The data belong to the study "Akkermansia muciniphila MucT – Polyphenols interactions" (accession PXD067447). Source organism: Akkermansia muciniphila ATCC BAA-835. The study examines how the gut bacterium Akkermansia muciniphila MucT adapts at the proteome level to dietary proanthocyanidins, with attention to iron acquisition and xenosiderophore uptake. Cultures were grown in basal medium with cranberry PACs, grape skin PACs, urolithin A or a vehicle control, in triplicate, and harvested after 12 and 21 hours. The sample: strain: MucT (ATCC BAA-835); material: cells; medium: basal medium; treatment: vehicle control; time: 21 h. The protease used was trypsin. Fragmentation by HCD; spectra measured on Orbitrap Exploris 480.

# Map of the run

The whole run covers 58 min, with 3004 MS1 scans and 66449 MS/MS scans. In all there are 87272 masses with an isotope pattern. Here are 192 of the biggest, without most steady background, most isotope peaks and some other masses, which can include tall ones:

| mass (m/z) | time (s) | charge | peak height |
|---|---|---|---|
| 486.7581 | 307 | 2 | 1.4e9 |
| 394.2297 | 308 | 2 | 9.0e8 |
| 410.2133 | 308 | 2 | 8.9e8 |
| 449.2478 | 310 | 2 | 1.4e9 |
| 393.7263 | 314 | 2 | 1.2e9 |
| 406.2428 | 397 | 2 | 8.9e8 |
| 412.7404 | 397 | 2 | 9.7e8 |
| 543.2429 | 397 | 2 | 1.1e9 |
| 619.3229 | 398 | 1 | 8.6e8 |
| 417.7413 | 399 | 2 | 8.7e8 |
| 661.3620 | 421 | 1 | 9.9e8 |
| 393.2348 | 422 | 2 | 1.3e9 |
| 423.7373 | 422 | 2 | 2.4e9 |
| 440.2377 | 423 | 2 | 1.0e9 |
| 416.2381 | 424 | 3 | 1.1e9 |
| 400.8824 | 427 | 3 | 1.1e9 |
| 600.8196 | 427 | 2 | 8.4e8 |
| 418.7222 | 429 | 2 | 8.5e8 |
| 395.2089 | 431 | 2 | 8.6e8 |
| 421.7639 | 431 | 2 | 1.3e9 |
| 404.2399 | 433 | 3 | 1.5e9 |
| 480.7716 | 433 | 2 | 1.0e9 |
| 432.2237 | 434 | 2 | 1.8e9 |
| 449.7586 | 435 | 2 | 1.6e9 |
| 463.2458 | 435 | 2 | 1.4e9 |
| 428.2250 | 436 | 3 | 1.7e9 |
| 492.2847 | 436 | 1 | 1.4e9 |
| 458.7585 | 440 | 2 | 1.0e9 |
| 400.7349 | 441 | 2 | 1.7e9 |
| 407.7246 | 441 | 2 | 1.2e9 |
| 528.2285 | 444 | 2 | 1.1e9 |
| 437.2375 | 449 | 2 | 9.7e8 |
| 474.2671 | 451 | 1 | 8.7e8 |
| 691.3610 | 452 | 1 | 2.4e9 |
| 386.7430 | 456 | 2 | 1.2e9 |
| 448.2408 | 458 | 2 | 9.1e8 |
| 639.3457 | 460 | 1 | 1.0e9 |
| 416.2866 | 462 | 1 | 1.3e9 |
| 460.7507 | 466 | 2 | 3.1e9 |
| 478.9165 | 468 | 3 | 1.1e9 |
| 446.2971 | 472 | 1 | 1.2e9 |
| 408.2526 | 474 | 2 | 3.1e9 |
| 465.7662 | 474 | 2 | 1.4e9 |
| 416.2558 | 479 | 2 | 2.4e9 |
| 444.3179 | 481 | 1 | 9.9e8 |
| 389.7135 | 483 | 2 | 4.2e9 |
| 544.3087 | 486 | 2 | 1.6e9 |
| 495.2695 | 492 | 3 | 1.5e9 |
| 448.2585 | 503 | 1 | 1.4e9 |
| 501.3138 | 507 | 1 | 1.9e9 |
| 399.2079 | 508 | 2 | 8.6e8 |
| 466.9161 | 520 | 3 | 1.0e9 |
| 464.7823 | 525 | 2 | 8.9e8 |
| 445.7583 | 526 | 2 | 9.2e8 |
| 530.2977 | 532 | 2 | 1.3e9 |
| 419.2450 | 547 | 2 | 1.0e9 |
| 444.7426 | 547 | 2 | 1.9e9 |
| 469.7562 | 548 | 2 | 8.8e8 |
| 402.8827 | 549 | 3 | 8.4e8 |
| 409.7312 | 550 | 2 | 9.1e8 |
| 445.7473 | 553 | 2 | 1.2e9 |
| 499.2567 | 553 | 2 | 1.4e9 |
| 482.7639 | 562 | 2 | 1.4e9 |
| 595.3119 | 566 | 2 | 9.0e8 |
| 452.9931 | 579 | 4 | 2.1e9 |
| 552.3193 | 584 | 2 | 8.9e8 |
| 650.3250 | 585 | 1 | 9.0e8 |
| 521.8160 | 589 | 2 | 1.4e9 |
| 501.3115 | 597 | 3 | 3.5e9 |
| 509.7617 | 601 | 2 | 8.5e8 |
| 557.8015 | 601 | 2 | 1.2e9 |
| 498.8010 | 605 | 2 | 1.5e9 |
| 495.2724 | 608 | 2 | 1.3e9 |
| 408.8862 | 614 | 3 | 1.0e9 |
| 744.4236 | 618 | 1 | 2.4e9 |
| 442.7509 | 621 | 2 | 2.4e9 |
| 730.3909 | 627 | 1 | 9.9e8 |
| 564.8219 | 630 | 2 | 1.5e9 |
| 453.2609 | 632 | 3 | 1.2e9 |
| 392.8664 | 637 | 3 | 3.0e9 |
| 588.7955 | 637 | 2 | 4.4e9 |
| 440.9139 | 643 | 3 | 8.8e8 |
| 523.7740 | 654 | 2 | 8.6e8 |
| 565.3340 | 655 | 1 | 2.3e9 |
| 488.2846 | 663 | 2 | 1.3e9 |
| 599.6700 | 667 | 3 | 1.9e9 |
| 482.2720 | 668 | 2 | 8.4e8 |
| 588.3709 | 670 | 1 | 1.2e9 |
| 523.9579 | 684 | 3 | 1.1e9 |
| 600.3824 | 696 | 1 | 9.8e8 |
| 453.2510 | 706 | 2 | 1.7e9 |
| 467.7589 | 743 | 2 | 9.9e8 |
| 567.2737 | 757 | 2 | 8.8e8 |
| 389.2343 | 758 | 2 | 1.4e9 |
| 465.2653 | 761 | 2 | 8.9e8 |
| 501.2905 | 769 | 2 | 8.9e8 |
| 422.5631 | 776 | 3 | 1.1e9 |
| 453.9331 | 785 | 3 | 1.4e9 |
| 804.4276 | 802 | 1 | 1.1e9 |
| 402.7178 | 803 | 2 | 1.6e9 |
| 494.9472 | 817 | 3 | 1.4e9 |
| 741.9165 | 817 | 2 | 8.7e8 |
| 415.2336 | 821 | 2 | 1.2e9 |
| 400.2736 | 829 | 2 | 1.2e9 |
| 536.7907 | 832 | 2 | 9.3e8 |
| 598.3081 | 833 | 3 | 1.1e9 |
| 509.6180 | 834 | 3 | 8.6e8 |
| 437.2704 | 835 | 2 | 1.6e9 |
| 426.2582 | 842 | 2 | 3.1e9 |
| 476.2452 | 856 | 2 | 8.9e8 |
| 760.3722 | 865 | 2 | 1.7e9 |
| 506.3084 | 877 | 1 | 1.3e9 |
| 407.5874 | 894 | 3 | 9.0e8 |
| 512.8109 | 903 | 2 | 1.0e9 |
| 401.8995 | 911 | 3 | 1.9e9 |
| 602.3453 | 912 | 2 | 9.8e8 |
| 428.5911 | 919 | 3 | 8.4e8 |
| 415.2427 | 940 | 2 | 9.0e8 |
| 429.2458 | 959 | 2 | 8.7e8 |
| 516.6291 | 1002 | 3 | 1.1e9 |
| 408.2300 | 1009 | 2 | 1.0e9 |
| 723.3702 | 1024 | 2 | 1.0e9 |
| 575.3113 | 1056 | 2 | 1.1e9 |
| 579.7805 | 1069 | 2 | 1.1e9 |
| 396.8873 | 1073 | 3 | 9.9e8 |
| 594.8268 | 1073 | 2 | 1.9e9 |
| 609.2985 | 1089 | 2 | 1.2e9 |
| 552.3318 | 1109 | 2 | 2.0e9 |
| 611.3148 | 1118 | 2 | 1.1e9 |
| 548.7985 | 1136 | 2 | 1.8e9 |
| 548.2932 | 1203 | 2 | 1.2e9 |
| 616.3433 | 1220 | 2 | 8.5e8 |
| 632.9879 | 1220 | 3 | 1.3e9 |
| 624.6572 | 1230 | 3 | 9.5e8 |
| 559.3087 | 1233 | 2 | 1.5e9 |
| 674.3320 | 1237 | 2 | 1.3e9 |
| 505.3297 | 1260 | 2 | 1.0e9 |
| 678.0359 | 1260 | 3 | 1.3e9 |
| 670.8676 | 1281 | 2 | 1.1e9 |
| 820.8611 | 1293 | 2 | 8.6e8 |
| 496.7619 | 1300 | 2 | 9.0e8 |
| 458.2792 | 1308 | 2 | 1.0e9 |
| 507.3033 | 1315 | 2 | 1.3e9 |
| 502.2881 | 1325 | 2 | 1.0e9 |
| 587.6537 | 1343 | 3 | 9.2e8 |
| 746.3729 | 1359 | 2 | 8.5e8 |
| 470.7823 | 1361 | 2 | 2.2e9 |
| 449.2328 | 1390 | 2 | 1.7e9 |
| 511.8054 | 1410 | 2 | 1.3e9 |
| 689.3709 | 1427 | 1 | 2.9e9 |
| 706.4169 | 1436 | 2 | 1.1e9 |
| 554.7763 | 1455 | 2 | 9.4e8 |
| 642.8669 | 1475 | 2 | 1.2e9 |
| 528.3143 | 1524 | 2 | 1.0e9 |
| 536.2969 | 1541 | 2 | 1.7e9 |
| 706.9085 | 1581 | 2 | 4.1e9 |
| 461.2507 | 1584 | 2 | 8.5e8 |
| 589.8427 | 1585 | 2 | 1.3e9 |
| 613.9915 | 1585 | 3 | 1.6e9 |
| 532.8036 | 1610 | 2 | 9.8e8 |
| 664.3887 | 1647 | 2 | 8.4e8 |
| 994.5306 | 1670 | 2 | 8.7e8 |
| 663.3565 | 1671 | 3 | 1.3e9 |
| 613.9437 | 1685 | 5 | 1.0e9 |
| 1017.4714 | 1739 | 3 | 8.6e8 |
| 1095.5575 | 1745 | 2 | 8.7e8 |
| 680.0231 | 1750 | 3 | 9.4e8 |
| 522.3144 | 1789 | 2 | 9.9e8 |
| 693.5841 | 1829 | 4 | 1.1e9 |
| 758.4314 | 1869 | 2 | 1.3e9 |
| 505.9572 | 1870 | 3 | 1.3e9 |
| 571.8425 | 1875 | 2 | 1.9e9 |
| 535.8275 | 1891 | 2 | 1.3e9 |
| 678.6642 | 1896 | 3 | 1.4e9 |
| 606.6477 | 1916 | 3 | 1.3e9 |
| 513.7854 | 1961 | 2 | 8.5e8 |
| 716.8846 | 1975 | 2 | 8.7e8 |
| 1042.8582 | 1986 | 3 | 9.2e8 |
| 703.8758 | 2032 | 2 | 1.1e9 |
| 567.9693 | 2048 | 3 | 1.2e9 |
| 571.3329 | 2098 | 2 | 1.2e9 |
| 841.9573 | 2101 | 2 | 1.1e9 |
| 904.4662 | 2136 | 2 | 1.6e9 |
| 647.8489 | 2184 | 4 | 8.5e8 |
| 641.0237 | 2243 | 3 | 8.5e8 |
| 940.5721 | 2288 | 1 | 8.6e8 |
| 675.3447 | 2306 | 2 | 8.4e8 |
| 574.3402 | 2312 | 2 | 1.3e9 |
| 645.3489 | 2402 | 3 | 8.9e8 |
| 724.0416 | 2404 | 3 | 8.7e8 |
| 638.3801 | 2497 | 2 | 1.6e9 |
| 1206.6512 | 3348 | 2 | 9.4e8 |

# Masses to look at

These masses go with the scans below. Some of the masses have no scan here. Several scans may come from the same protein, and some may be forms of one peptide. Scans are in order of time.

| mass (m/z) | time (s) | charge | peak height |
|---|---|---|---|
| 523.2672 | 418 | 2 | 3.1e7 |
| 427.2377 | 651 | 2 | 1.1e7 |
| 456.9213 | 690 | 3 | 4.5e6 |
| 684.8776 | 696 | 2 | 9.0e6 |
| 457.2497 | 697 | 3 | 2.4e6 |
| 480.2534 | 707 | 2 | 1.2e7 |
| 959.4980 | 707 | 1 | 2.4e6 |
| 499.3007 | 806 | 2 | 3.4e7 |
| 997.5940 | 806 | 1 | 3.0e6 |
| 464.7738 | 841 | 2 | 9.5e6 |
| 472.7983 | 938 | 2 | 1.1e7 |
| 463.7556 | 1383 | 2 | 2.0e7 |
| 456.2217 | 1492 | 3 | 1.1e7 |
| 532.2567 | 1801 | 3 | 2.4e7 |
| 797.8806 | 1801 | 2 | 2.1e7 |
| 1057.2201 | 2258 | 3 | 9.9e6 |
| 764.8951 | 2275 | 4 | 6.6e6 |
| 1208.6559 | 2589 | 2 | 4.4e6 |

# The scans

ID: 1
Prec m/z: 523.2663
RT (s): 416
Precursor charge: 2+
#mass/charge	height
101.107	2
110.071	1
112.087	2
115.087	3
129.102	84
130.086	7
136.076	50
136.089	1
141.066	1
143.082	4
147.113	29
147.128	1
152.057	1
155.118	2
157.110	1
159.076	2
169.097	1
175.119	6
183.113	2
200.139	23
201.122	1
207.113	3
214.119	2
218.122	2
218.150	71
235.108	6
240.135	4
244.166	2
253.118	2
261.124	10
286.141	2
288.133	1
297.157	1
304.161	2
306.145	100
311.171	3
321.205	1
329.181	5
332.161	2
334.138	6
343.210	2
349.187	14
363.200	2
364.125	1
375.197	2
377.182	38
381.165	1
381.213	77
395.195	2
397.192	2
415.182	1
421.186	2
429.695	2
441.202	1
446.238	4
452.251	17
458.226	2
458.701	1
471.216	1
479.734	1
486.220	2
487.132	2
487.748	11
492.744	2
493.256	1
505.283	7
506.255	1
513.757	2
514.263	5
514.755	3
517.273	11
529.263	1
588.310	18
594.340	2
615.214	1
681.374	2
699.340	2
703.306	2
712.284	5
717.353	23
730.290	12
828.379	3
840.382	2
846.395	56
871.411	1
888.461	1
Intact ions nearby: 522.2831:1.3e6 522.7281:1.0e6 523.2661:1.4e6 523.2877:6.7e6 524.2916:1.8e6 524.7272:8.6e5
Interpretation: AKEEAAAAER [high]
From: Uncharacterized protein (Amuc_0332, B2UMW5)
Assignments: {"y_1 +R": 175.119, "y_2 +E": 304.161, "y_3 +A": 375.197, "y_4 +A": 446.238, "y_5 +A": 517.273, "y_6 +A": 588.310, "y_7 +E": 717.353, "y_8 +E": 846.395, "y_9^2 +K": 487.748, "b_2 +AK": 200.139, "b_3 +E": 329.181, "b_4 +E": 458.226, "b_5 +A": 529.263, "b_9": 871.411, "y_1-18": 157.110, "y_7-18": 699.340, "y_8-18": 828.379, "b_2-17": 183.113, "b_3-18": 311.171, "b_4-17": 441.202, "prec-18^2": 514.263, "prec-17^2": 514.755, "internal-AAA": 214.119, "immonium K": 101.107, "immonium R-17": 112.087}

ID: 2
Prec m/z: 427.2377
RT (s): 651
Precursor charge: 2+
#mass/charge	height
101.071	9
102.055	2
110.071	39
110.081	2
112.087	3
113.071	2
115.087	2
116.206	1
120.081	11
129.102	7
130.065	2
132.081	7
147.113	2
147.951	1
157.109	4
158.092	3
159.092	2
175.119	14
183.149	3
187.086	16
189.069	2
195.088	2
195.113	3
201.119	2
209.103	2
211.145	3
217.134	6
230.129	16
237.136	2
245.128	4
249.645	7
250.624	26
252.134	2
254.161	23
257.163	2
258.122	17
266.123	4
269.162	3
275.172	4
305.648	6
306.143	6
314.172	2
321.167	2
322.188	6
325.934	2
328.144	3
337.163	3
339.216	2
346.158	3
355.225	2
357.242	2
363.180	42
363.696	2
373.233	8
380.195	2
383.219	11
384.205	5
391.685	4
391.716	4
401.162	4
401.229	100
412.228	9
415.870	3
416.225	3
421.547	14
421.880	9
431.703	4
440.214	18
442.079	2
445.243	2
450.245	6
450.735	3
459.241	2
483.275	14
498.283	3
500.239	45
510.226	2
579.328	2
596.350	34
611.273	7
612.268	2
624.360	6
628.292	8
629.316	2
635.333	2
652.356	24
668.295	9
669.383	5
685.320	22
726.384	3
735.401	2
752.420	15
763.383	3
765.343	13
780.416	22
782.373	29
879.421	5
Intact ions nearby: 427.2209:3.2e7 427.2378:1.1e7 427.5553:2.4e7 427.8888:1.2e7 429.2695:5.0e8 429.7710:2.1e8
Interpretation: AWLAHQK [high]
From: Uncharacterized protein (Amuc_0332, B2UMW5)
Assignments: {"y_1 +K": 147.113, "y_2 +Q": 275.172, "y_3 +H": 412.228, "y_4 +A": 483.275, "y_5 +L": 596.350, "y_6^2 +W": 391.716, "b_2 +AW": 258.122, "y_1-18": 129.102, "y_2-18": 257.163, "y_5-17": 579.328, "a_2": 230.129, "immonium Q": 101.071, "immonium H": 110.071, "immonium W": 159.092}
Likely also present: RPFPPGQHGMR, 3+, precursor 427.22. Ions: y_1 175.119, b_2 254.161, y_3 363.180, b_3 401.229, b_4 498.283, y_4 500.239, b_6 652.356, y_6 685.320, b_7 780.416, y_7 782.373, y_8 879.421

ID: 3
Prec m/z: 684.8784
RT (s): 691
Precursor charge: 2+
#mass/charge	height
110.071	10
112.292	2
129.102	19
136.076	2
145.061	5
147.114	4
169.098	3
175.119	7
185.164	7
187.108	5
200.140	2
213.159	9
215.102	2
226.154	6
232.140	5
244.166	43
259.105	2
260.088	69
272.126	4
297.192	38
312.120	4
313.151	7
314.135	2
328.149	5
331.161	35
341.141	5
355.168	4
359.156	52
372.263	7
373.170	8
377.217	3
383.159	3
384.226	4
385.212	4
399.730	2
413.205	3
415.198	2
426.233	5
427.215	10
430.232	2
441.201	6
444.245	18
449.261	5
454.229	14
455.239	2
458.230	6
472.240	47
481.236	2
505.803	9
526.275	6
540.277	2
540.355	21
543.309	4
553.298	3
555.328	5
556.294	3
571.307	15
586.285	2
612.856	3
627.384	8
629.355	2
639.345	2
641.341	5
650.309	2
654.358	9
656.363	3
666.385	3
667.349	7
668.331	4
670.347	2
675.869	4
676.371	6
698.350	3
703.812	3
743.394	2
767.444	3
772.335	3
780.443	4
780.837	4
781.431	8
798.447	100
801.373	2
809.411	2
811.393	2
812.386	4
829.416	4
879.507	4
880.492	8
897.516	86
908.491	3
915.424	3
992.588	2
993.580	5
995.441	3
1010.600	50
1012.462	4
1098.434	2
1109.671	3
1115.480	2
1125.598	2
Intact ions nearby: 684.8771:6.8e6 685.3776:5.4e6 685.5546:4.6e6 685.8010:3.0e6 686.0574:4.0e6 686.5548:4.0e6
Interpretation: SGDVLVNGSPAKPK [high]
From: Pseudouridine synthase (Amuc_0008, B2UL66)
Assignments: {"y_1 +K": 147.114, "y_2 +P": 244.166, "y_3 +K": 372.263, "y_5 +PA": 540.355, "y_6 +S": 627.384, "y_8 +NG": 798.447, "y_8^2": 399.730, "y_9 +V": 897.516, "y_9^2": 449.261, "y_10 +L": 1010.600, "y_10^2": 505.803, "y_11 +V": 1109.671, "y_12^2 +D": 612.856, "b_2 +SG": 145.061, "b_3 +D": 260.088, "b_4 +V": 359.156, "b_5 +L": 472.240, "b_6 +V": 571.307, "b_9 +NGS": 829.416, "b_12 +PAK": 1125.598, "y_1-18": 129.102, "y_2-18": 226.154, "y_8-18": 780.443, "y_9-18": 879.507, "y_9-17": 880.492, "y_10-18": 992.588, "y_10-17": 993.580, "b_4-18": 341.141, "b_5-18": 454.229, "b_6-18": 553.298, "b_7-18": 667.349, "b_7-17": 668.331, "b_9-18": 811.393, "b_9-17": 812.386, "a_4": 331.161, "a_5": 444.245, "prec-18^2": 675.869, "prec-17^2": 676.371, "internal-PA": 169.098, "internal-VL-28": 185.164, "internal-DV-28": 187.108, "internal-AK": 200.140, "internal-VL": 213.159, "internal-DV": 215.102, "internal-NGS": 259.105, "internal-GDV": 272.126, "internal-PAK": 297.192, "internal-GSPA": 313.151, "internal-LVNG": 384.226}

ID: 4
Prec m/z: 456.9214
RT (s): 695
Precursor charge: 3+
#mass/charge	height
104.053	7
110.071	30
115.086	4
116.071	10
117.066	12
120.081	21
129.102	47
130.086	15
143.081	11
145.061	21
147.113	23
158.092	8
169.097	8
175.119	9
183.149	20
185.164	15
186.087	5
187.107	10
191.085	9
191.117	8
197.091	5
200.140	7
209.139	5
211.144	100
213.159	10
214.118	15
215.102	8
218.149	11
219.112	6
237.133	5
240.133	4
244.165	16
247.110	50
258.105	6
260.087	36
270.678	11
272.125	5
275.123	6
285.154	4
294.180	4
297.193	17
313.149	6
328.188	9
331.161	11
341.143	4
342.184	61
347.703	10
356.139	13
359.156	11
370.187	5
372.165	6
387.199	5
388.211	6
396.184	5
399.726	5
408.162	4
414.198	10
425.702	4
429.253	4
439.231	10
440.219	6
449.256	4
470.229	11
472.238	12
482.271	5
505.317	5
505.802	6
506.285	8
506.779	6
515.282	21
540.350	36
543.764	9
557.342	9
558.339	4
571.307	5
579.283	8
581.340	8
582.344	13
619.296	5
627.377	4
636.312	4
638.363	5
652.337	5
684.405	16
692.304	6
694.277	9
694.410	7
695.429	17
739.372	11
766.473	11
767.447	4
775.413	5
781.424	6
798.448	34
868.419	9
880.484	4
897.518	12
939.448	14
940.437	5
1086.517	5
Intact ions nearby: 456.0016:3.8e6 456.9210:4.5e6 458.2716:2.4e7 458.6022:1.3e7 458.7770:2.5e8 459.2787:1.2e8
The same neutral mass as scan 3, at another charge and at about the same time. The peaks in common include that scan's y_2, y_5, y_6, y_8, y_8^2, y_9, y_9^2 and y_10^2.
Interpretation: SGDVLVNGSPAKPK [high]
From: Pseudouridine synthase (Amuc_0008, B2UL66)
Assignments: {"y_1 +K": 147.113, "y_2 +P": 244.165, "y_5 +PAK": 540.350, "y_5^2": 270.678, "y_6 +S": 627.377, "y_7 +G": 684.405, "y_8 +N": 798.448, "y_8^2": 399.726, "y_9 +V": 897.518, "y_9^2": 449.256, "y_10^2 +L": 505.802, "b_2 +SG": 145.061, "b_3 +D": 260.087, "b_4 +V": 359.156, "b_5 +L": 472.238, "b_6 +V": 571.307, "y_1-18": 129.102, "y_1-17": 130.086, "y_8-17": 781.424, "y_9-17": 880.484, "b_4-18": 341.143, "a_2": 117.066, "a_4": 331.161, "internal-GDV": 272.125, "internal-PAK": 297.193, "internal-GSPA": 313.149, "internal-DVL": 328.188}

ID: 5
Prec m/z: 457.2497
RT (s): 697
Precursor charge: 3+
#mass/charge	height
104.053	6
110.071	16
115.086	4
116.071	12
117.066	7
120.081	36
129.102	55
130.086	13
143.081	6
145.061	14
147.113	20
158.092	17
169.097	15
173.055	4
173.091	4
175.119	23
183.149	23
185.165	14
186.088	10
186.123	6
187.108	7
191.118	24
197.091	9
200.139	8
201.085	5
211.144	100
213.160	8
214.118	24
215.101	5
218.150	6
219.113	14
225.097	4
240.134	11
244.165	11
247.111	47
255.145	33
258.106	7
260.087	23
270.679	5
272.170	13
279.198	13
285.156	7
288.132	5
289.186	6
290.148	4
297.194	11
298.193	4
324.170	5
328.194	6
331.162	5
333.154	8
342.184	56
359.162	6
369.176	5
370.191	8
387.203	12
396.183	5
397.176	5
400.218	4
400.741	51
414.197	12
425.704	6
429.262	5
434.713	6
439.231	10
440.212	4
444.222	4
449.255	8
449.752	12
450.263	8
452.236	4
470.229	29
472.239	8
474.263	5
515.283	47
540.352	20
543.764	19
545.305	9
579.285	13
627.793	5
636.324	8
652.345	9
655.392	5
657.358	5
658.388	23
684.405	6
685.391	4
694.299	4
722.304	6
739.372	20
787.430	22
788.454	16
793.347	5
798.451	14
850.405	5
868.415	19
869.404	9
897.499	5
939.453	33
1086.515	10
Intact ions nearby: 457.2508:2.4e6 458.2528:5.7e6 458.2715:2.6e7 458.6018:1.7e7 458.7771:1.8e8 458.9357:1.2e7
Compared with scan 4, the neutral mass is about 0.98 Da heavier. The peaks in common include that scan's b_2, b_3, b_5, y_1, y_2, y_5, y_5^2 and y_7. Moved by the same mass, divided by the ion's charge: that scan's y_8^2 to 400.218, y_9^2 to 449.752.
Interpretation: SGDVLVN(deam)GSPAKPK [medium]
From: Pseudouridine synthase (Amuc_0008, B2UL66), if the peptide is right
Assignments: {"y_1 +K": 147.113, "y_2 +P": 244.165, "y_5 +PAK": 540.352, "y_5^2": 270.679, "y_7 +GS": 684.405, "y_8^2 +N(deam)": 400.218, "y_9^2 +V": 449.752, "b_2 +SG": 145.061, "b_3 +D": 260.087, "b_5 +VL": 472.239, "y_1-18": 129.102, "y_1-17": 130.086, "a_2": 117.066}

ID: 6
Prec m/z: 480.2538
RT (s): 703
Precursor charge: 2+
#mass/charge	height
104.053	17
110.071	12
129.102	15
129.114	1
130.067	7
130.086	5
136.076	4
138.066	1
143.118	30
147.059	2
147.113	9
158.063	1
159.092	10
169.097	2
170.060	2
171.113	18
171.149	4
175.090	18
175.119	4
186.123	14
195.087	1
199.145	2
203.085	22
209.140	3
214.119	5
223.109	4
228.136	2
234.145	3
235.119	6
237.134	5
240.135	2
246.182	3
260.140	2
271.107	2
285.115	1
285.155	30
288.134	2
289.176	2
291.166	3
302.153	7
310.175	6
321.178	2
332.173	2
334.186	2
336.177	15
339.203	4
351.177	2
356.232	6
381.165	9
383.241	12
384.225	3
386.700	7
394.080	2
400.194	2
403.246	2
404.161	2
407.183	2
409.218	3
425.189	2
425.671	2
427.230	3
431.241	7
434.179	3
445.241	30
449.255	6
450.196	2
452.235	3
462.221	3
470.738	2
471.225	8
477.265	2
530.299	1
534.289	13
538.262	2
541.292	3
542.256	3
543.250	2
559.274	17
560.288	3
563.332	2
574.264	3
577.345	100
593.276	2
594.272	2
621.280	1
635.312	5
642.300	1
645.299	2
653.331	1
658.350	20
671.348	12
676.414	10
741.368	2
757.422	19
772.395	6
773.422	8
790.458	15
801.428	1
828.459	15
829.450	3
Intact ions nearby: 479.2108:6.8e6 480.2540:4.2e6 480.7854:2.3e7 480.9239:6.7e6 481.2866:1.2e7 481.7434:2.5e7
Interpretation: MAVVNPGSGK [high]
From: Pseudouridine synthase (Amuc_0008, B2UL66)
Assignments: {"y_1 +K": 147.113, "y_3 +SG": 291.166, "y_5 +PG": 445.241, "y_7 +VN": 658.350, "y_8 +V": 757.422, "y_9 +A": 828.459, "b_2 +MA": 203.085, "b_3 +V": 302.153, "y_1-18": 129.102, "y_1-17": 130.086, "y_2-18": 186.123, "y_5-18": 427.230, "y_5-18^2": 214.119, "y_6-17": 542.256, "a_2": 175.090, "immonium M": 104.053}
Likely also present: GLNVPPHVK, 2+, precursor 480.79. Ions: b_2 171.113, y_2 246.182, b_3 285.155, y_3 383.241, b_4 384.225, y_5 577.345, y_6 676.414, y_7 790.458

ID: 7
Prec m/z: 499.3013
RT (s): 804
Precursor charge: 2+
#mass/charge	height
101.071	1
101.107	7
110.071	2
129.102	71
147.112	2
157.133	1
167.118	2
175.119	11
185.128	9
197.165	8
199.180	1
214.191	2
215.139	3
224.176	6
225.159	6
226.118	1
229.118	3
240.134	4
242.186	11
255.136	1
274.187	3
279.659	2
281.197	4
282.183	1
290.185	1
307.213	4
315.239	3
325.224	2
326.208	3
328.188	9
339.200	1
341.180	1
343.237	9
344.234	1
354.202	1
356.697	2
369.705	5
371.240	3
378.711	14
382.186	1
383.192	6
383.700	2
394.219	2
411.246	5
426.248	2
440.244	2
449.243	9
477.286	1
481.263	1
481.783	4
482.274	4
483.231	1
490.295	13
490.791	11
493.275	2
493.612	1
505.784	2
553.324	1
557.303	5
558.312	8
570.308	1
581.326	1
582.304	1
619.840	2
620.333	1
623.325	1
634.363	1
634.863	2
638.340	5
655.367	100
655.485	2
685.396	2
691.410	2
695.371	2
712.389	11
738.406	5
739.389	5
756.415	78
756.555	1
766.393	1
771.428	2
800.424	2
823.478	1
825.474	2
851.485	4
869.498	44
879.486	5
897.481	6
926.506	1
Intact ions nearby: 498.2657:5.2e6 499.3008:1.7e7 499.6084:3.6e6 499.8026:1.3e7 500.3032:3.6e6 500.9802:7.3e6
Interpretation: KLTPFHVR [high]
From: Uncharacterized protein (Amuc_0332, B2UMW5)
Assignments: {"y_1 +R": 175.119, "y_2 +V": 274.187, "y_3 +H": 411.246, "y_4 +F": 558.312, "y_4^2": 279.659, "y_5 +P": 655.367, "y_5^2": 328.188, "y_6 +T": 756.415, "y_6^2": 378.711, "y_7 +L": 869.498, "b_2 +KL": 242.186, "b_3 +T": 343.237, "b_7": 823.478, "y_3-17": 394.219, "y_5-17": 638.340, "y_6-18": 738.406, "y_6-17": 739.389, "y_6-18^2": 369.705, "y_7-18": 851.485, "y_7-18^2": 426.248, "b_2-18": 224.176, "b_2-17": 225.159, "b_3-18": 325.224, "b_3-17": 326.208, "a_1": 101.107, "a_2": 214.191, "a_3": 315.239, "prec-18^2": 490.295, "prec-17^2": 490.791, "internal-LT": 215.139, "internal-PFH": 382.186, "internal-TPFH": 483.231, "immonium H": 110.071}
Likely also present: EKVEIPDKGEPVR, 3+, precursor 499.28. Ions: y_3 371.240, y_5 557.303, y_6 685.396, y_7 800.424, y_8 897.481

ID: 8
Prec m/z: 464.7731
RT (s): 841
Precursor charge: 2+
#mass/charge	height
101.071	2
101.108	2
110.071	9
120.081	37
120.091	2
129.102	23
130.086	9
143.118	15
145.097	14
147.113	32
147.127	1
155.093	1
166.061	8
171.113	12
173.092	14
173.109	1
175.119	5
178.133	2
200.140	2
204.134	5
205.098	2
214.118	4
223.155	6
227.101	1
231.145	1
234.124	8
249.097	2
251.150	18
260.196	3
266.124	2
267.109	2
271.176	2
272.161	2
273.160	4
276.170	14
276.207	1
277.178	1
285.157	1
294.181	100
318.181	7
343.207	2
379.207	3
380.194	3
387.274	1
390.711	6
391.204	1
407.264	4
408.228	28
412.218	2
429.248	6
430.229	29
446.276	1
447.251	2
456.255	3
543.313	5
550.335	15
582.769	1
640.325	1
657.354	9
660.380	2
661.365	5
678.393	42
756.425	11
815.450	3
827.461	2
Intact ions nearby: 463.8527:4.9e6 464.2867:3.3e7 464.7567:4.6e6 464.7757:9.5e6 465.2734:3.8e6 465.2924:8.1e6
Interpretation: LHQYVLR [high]
From: TonB C-terminal domain-containing protein (Amuc_0285, B2UMS1)
Assignments: {"y_1 +R": 175.119, "y_3 +VL": 387.274, "y_4 +Y": 550.335, "y_5 +Q": 678.393, "y_6 +H": 815.450, "y_6^2": 408.228, "b_2 +LH": 251.150, "b_3 +Q": 379.207, "y_2-17": 271.176, "y_5-17": 661.365, "a_2": 223.155, "prec-17^2": 456.255, "immonium Q": 101.071, "immonium H": 110.071}
Likely also present: TAVNIPEGK, 2+, precursor 464.76. Ions: y_1 147.113, b_2 173.092, y_2 204.134, b_3 272.161, y_4 430.229, y_5 543.313, y_6 657.354, y_7 756.425, y_8 827.461

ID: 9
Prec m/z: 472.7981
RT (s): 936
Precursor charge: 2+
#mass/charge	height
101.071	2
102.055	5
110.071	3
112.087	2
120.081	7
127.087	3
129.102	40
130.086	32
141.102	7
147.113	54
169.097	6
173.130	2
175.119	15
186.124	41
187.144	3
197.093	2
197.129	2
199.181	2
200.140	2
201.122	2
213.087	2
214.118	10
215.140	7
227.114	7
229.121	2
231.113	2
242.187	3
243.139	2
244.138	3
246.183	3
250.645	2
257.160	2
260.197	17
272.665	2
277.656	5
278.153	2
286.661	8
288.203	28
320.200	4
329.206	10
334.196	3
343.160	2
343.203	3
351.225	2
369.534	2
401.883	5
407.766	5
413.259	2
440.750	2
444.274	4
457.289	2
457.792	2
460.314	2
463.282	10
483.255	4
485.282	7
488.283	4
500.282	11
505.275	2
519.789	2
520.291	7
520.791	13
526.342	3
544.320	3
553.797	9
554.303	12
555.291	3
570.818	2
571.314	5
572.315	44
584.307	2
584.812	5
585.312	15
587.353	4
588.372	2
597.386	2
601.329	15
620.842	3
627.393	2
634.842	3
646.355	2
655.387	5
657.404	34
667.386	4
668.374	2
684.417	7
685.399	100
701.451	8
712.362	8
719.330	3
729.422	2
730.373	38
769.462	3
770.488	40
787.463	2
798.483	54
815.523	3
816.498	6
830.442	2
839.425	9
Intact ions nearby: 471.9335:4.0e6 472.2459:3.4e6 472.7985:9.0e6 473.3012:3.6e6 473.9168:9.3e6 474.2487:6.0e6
Interpretation: SRIQSLIK [high]
From: Pseudouridine synthase (Amuc_0008, B2UL66)
Assignments: {"y_1 +K": 147.113, "y_2 +I": 260.197, "y_4 +SL": 460.314, "y_5 +Q": 588.372, "y_6 +I": 701.451, "b_2 +SR": 244.138, "b_4 +IQ": 485.282, "b_5 +S": 572.315, "b_5^2": 286.661, "b_6 +L": 685.399, "b_6^2": 343.203, "b_7 +I": 798.483, "y_1-18": 129.102, "y_1-17": 130.086, "y_2-18": 242.187, "b_2-17": 227.114, "b_5-18": 554.303, "b_5-17": 555.291, "b_5-18^2": 277.656, "b_6-18": 667.386, "b_6-17": 668.374, "b_6-18^2": 334.196, "a_4": 457.289, "a_5": 544.320, "a_6": 657.404, "a_7": 770.488, "internal-SL-28": 173.130, "internal-SL": 201.122, "immonium Q": 101.071, "immonium R-17": 112.087}
Likely also present: NVETPDLR, 2+, precursor 472.25. Ions: y_1 175.119, b_2 214.118, y_2 288.203, b_3 343.160, y_4 500.282, y_5 601.329, y_6 730.373

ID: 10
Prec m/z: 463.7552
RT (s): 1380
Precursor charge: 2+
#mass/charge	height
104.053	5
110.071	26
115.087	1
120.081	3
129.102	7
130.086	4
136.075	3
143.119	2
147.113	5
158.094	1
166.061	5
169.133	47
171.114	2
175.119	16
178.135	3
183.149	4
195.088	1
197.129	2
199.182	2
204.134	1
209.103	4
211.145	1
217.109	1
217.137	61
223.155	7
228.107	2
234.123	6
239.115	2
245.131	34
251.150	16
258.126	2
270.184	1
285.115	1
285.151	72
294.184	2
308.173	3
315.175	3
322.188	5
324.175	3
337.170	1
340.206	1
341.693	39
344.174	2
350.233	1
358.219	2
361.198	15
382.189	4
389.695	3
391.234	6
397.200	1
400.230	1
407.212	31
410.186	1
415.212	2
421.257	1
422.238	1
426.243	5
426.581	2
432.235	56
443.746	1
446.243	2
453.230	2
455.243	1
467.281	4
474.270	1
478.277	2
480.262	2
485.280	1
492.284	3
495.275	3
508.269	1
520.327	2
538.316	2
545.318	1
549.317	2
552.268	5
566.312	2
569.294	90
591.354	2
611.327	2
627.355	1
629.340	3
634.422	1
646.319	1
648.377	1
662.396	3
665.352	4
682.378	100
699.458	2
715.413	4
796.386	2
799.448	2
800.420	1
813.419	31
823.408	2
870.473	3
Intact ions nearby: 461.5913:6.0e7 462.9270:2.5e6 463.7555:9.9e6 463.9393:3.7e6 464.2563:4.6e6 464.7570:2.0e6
Interpretation: LMLHAWR [high]
From: Pseudouridine synthase (Amuc_0008, B2UL66)
Assignments: {"y_1 +R": 175.119, "y_2 +W": 361.198, "y_3 +A": 432.235, "y_4 +H": 569.294, "y_4^2": 285.151, "y_5 +L": 682.378, "y_5^2": 341.693, "y_6 +M": 813.419, "y_6^2": 407.212, "b_2 +LM": 245.131, "b_3 +L": 358.219, "b_4 +H": 495.275, "b_5 +A": 566.312, "y_1-17": 158.094, "y_2-17": 344.174, "y_3-17": 415.212, "y_4-17": 552.268, "y_5-17": 665.352, "y_6-17": 796.386, "b_3-18": 340.206, "a_2": 217.137, "a_4": 467.281, "a_5": 538.316, "prec-17^2": 455.243, "internal-HA": 209.103, "internal-LH-28": 223.155, "internal-LH": 251.150, "internal-LHA": 322.188, "internal-MLH": 382.189, "internal-MLHA": 453.230, "internal-LHAW": 508.269, "immonium M": 104.053, "immonium H": 110.071}

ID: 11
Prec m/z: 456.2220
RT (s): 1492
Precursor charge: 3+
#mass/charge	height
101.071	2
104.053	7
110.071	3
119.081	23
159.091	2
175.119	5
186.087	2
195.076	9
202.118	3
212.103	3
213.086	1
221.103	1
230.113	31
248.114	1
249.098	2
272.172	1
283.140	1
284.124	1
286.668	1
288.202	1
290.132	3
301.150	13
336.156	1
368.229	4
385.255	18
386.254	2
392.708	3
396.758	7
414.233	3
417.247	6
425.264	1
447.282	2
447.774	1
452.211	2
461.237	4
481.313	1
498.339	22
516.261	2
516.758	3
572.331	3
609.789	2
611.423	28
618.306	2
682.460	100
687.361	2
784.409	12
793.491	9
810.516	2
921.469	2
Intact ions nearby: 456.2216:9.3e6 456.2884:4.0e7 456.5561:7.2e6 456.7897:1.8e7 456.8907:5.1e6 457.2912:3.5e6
Interpretation: MWQHPDFHIR [high]
From: TonB C-terminal domain-containing protein (Amuc_0285, B2UMS1)
Assignments: {"y_1 +R": 175.119, "y_2 +I": 288.202, "y_3 +H": 425.264, "y_4 +F": 572.331, "y_4^2": 286.668, "y_5 +D": 687.361, "y_6 +P": 784.409, "y_6^2": 392.708, "y_7 +H": 921.469, "y_7^2": 461.237, "y_9^2 +WQ": 618.306, "y_8-18^2": 516.261, "y_8-17^2": 516.758, "y_9-17^2": 609.789, "a_2": 290.132, "immonium Q": 101.071, "immonium M": 104.053, "immonium H": 110.071, "immonium W": 159.091}
Likely also present: TQAILPLR, 2+, precursor 456.29. Ions: b_2 230.113, b_3 301.150, y_3 385.255, b_4 414.233, y_4 498.339, y_5 611.423, y_6 682.460, y_7 810.516

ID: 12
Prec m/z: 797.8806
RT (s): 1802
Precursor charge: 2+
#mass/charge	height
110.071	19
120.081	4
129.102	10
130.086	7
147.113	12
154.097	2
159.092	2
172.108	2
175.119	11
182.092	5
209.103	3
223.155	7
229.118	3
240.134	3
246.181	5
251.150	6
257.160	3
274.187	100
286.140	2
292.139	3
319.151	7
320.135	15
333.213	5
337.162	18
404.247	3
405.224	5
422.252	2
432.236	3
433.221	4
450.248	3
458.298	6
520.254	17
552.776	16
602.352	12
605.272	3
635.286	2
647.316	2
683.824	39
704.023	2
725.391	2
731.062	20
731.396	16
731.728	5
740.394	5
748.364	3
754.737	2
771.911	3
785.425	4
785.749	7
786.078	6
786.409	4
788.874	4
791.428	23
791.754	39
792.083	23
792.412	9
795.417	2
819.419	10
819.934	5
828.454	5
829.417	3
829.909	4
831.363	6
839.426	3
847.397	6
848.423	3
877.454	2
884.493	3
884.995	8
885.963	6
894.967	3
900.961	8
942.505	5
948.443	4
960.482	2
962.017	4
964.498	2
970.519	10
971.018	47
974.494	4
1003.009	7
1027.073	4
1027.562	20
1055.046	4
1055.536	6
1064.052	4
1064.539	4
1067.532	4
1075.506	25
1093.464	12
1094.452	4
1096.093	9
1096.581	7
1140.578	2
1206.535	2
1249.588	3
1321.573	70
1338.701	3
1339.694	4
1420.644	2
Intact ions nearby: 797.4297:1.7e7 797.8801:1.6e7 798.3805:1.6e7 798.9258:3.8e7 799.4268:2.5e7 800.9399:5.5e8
Interpretation: IDFDREALDMDVR [high]
From: Uncharacterized protein (Amuc_0332, B2UMW5)
Assignments: {"y_1 +R": 175.119, "y_2 +V": 274.187, "y_4 +MD": 520.254, "y_5 +D": 635.286, "y_6 +L": 748.364, "y_8 +EA": 948.443, "y_9^2 +R": 552.776, "y_11^2 +FD": 683.824, "b_2 +ID": 229.118, "b_5 +FDR": 647.316, "b_7 +EA": 847.397, "b_8 +L": 960.482, "b_9 +D": 1075.506, "b_10 +M": 1206.535, "b_11 +D": 1321.573, "b_12 +V": 1420.644, "y_2-17": 257.160, "prec-18^2": 788.874, "immonium F": 120.081}
Likely also present: QAHIGDIITCHIRESIPTASVK, 3+, precursor 797.09. Ions: y_1 147.113, y_2 246.181, y_3 333.213, b_3 337.162, y_4 404.247, b_4 450.248, y_6 602.352

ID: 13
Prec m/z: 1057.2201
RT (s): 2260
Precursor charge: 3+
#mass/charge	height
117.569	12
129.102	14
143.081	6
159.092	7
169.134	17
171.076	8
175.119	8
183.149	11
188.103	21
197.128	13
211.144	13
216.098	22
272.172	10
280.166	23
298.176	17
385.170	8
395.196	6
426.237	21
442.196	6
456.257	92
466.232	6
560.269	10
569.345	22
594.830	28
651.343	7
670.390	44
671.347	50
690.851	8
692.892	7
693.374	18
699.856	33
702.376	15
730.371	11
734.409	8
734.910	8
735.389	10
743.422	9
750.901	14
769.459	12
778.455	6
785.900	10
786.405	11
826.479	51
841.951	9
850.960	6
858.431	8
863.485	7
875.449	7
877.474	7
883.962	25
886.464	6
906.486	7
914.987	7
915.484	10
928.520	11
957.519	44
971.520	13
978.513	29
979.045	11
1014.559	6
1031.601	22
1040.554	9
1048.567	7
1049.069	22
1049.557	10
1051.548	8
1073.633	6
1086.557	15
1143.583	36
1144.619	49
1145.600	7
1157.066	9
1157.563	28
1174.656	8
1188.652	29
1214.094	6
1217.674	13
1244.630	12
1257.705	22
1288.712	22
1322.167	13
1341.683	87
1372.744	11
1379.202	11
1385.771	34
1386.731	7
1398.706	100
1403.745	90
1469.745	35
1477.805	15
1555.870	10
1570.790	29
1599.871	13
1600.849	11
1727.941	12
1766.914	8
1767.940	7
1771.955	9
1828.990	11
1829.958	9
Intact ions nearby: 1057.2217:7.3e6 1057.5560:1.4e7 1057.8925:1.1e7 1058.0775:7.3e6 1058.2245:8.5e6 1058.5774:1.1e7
Interpretation: NTPLPVRGPVWADPVTAGPTGEMGVTLPSPR [high]
From: TonB C-terminal domain-containing protein (Amuc_0285, B2UMS1)
Assignments: {"y_1 +R": 175.119, "y_2 +P": 272.172, "y_4 +PS": 456.257, "y_5 +L": 569.345, "y_6 +T": 670.390, "y_7 +V": 769.459, "y_8 +G": 826.479, "y_9 +M": 957.519, "y_10 +E": 1086.557, "y_11 +G": 1143.583, "y_12 +T": 1244.630, "y_13 +P": 1341.683, "y_13^2": 671.347, "y_14 +G": 1398.706, "y_14^2": 699.856, "y_15 +A": 1469.745, "y_16 +T": 1570.790, "y_16^2": 785.900, "y_18 +PV": 1766.914, "y_18^2": 883.962, "b_2 +NT": 216.098, "b_4 +PL": 426.237, "b_7 +PVR": 778.455, "b_10 +GPV": 1031.601, "b_11 +W": 1217.674, "b_12 +A": 1288.712, "b_13 +D": 1403.745, "b_13^2": 702.376, "b_14^2 +P": 750.901, "b_15 +V": 1599.871, "b_16^2 +T": 850.960, "b_17 +A": 1771.955, "b_18 +G": 1828.990, "b_18^2": 914.987, "y_14-18^2": 690.851, "y_18-17^2": 875.449, "b_13-17": 1386.731, "b_13-18^2": 693.374, "b_16-18^2": 841.951, "b_17-18^2": 877.474, "b_18-17^2": 906.486, "a_2": 188.103, "prec-17^3": 1051.548, "internal-PV-28": 169.134, "internal-PL-28": 183.149, "internal-PV": 197.128, "internal-PL": 211.144, "internal-PVT-18": 280.166, "internal-PVT": 298.176, "internal-PTGE": 385.170, "immonium W": 159.092, "y_16^2 iso1": 786.405, "b_18^2 iso1": 915.484}
Likely also present: SATKGDGIQLSPPVIFSLER, 2+, precursor 1058.08. Ions: b_6 560.269, y_5 651.343, b_8 730.371, b_9 858.431, b_10 971.520, y_12 1385.771, y_16 1727.941

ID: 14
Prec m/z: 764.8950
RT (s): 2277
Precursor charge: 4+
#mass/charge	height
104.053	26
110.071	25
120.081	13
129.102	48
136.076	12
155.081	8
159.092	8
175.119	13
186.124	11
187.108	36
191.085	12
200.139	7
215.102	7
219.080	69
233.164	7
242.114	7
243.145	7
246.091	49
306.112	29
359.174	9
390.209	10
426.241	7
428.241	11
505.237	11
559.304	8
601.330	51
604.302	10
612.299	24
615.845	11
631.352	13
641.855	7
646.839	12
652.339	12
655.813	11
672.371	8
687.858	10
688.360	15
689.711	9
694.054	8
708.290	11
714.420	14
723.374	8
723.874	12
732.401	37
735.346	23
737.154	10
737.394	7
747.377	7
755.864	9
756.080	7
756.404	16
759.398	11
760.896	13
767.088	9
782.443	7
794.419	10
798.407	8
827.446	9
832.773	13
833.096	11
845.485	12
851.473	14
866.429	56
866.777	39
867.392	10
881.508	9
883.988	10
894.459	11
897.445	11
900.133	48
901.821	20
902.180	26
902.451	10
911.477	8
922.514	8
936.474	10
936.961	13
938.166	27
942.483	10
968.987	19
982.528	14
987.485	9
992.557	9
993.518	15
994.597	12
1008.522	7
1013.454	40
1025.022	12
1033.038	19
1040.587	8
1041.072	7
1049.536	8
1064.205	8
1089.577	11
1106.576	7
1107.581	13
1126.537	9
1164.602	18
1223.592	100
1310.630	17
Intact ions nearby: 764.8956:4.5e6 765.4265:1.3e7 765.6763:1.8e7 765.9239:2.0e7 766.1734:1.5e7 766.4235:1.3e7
Interpretation: MNLTTDDADGKIRLDQYLAAHLPELSR [fairly high]
From: Pseudouridine synthase (Amuc_0008, B2UL66)
Assignments: {"y_1 +R": 175.119, "y_5": 601.330, "y_6 +L": 714.420, "y_7 +H": 851.473, "y_7^2": 426.241, "y_8 +A": 922.514, "y_18^2": 1040.587, "y_18^3": 694.054, "y_19^3 +D": 732.401, "y_20^3 +A": 756.080, "y_21^3 +D": 794.419, "y_22^3 +D": 832.773, "y_24^3 +TT": 900.133, "b_2 +MN": 246.091, "b_3 +L": 359.174, "y_19-17^2": 1089.577, "immonium M": 104.053, "immonium H": 110.071, "immonium Y": 136.076}
Likely also present: M(ox)ASPLFMMVDSGAR, 2+, precursor 764.85. Ions: b_2 219.080, b_3 306.112, y_4 390.209, y_5 505.237, y_6 604.302, y_7 735.346, y_9 1013.454, y_10 1126.537, y_11 1223.592, y_12 1310.630

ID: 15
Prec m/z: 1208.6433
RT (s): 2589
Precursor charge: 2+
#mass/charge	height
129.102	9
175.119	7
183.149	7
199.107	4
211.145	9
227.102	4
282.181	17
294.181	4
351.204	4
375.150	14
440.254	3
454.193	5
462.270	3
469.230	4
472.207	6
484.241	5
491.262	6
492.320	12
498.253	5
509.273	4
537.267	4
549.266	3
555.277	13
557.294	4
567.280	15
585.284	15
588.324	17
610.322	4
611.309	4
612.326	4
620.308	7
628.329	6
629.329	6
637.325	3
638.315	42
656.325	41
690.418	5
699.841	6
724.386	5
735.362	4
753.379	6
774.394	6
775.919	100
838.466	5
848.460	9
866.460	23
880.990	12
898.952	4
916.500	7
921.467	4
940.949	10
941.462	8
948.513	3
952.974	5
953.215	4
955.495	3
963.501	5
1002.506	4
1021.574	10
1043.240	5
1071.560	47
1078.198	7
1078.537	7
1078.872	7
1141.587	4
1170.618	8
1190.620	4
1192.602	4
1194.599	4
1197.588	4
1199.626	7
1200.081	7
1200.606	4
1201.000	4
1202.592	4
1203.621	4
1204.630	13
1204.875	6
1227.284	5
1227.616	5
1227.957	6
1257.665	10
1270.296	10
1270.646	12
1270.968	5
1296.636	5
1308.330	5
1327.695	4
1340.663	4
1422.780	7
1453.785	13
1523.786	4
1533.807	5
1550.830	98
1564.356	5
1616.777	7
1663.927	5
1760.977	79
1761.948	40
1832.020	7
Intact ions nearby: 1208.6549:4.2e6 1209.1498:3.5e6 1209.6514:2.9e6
Interpretation: SADTPLAPLPPVSVPTVADQVWR [high]
From: TonB C-terminal domain-containing protein (Amuc_0285, B2UMS1)
Assignments: {"y_1 +R": 175.119, "y_4 +QVW": 588.324, "y_6 +AD": 774.394, "y_9 +PTV": 1071.560, "y_10 +V": 1170.618, "y_11 +S": 1257.665, "y_11^2": 629.329, "y_13 +PV": 1453.785, "y_14 +P": 1550.830, "y_14^2": 775.919, "y_15 +L": 1663.927, "y_16 +P": 1760.977, "y_16^2": 880.990, "y_17 +A": 1832.020, "y_17^2": 916.500, "y_19^2 +PL": 1021.574, "b_4": 375.150, "b_5 +P": 472.207, "b_6 +L": 585.284, "b_7 +A": 656.325, "b_8 +P": 753.379, "b_9 +L": 866.460, "b_10 +P": 963.501, "y_14-17": 1533.807, "b_5-18": 454.193, "b_6-18": 567.280, "b_7-18": 638.315, "b_8-18": 735.362, "b_9-18": 848.460, "a_6": 557.294, "a_7": 628.329, "a_9": 838.466, "prec-18^2": 1199.626, "internal-PL-28": 183.149, "internal-TP": 199.107, "internal-PL": 211.145, "internal-PLA": 282.181, "internal-PPV": 294.181, "internal-PTVAD": 484.241, "internal-PLAPL": 492.320}

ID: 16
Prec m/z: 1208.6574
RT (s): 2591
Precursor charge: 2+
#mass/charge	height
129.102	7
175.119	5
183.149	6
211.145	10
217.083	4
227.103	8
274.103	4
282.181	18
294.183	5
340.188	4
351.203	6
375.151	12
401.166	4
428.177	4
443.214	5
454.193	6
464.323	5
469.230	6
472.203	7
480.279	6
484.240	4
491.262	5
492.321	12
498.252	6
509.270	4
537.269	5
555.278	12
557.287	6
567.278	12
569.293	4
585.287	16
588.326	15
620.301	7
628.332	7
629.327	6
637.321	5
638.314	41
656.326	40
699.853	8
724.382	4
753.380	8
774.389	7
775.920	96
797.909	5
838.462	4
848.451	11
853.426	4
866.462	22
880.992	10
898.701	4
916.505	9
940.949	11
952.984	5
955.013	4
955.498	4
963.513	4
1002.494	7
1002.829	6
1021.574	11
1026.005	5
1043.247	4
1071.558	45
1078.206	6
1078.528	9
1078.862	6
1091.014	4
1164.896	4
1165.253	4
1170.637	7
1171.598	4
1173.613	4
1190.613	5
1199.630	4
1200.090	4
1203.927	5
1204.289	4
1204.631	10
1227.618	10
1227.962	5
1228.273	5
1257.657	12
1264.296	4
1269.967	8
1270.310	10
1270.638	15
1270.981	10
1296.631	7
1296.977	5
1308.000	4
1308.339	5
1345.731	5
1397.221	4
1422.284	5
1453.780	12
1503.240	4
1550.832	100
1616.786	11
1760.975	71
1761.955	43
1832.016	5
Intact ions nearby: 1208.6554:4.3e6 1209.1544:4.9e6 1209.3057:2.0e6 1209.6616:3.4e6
Same precursor as scan 15 and at about the same time. The peaks in common include that scan's y_13, y_14, y_14^2, y_16, y_16^2, y_17, y_17^2 and y_19^2.
Interpretation: SADTPLAPLPPVSVPTVADQVWR [fairly high]
From: TonB C-terminal domain-containing protein (Amuc_0285, B2UMS1)
Assignments: {"y_1 +R": 175.119, "y_4 +QVW": 588.326, "y_6 +AD": 774.389, "y_9 +PTV": 1071.558, "y_10 +V": 1170.637, "y_11 +S": 1257.657, "y_11^2": 629.327, "y_13 +PV": 1453.780, "y_14 +P": 1550.832, "y_14^2": 775.920, "y_16 +PL": 1760.975, "y_16^2": 880.992, "y_17 +A": 1832.016, "y_17^2": 916.505, "y_19^2 +PL": 1021.574, "b_3 +SAD": 274.103, "b_4 +T": 375.151, "b_5 +P": 472.203, "b_6 +L": 585.287, "b_7 +A": 656.326, "b_8 +P": 753.380, "b_9 +L": 866.462, "b_10 +P": 963.513, "b_14": 1345.731, "b_5-18": 454.193, "b_6-18": 567.278, "b_7-18": 638.314, "b_9-18": 848.451, "a_7": 628.332, "a_9": 838.462, "internal-PL-28": 183.149, "internal-PL": 211.145, "internal-DT": 217.083, "internal-PLA": 282.181, "internal-PPV": 294.183, "internal-PPVSV": 480.279, "internal-PTVAD": 484.240, "internal-PLAPL": 492.321}

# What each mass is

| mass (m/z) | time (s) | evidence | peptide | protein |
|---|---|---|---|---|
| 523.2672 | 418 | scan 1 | AKEEAAAAER | Uncharacterized protein (B2UMW5) |
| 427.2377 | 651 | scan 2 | AWLAHQK | Uncharacterized protein (B2UMW5) |
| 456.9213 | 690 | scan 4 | SGDVLVNGSPAKPK | Pseudouridine synthase (B2UL66) |
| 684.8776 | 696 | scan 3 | SGDVLVNGSPAKPK | Pseudouridine synthase (B2UL66) |
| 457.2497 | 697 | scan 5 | SGDVLVN(deam)GSPAKPK (uncertain) | Pseudouridine synthase (B2UL66), if the peptide is right |
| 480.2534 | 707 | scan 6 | MAVVNPGSGK | Pseudouridine synthase (B2UL66) |
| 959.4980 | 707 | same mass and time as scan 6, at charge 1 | MAVVNPGSGK | Pseudouridine synthase (B2UL66) |
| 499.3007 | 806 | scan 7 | KLTPFHVR | Uncharacterized protein (B2UMW5) |
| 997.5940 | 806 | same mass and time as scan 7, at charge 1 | KLTPFHVR | Uncharacterized protein (B2UMW5) |
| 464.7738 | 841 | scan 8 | LHQYVLR | TonB C-terminal domain-containing protein (B2UMS1) |
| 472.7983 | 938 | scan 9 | SRIQSLIK | Pseudouridine synthase (B2UL66) |
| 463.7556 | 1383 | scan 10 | LMLHAWR | Pseudouridine synthase (B2UL66) |
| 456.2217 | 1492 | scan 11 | MWQHPDFHIR | TonB C-terminal domain-containing protein (B2UMS1) |
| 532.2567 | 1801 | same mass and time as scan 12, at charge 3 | IDFDREALDMDVR | Uncharacterized protein (B2UMW5) |
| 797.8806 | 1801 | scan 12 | IDFDREALDMDVR | Uncharacterized protein (B2UMW5) |
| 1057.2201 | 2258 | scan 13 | NTPLPVRGPVWADPVTAGPTGEMGVTLPSPR | TonB C-terminal domain-containing protein (B2UMS1) |
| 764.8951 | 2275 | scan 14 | MNLTTDDADGKIRLDQYLAAHLPELSR | Pseudouridine synthase (B2UL66) |
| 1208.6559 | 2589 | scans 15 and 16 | SADTPLAPLPPVSVPTVADQVWR | TonB C-terminal domain-containing protein (B2UMS1) |

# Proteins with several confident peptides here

- Scans 1, 2, 7 and 12: 4 peptides of Uncharacterized protein (Amuc_0332, B2UMW5). These scans cover residues 9-16, 60-66, 89-101 and 115-124 of its 149 residues.
- Scans 3, 4, 6, 9, 10 and 14: 5 peptides of Pseudouridine synthase (Amuc_0008, B2UL66). These scans cover residues 1-49, 196-205 and 267-273 of its 323 residues. Scan 5 may belong here too.
- Scans 8, 11, 13, 15 and 16: 4 peptides of TonB C-terminal domain-containing protein (Amuc_0285, B2UMS1). These scans cover residues 77-147 of its 254 residues.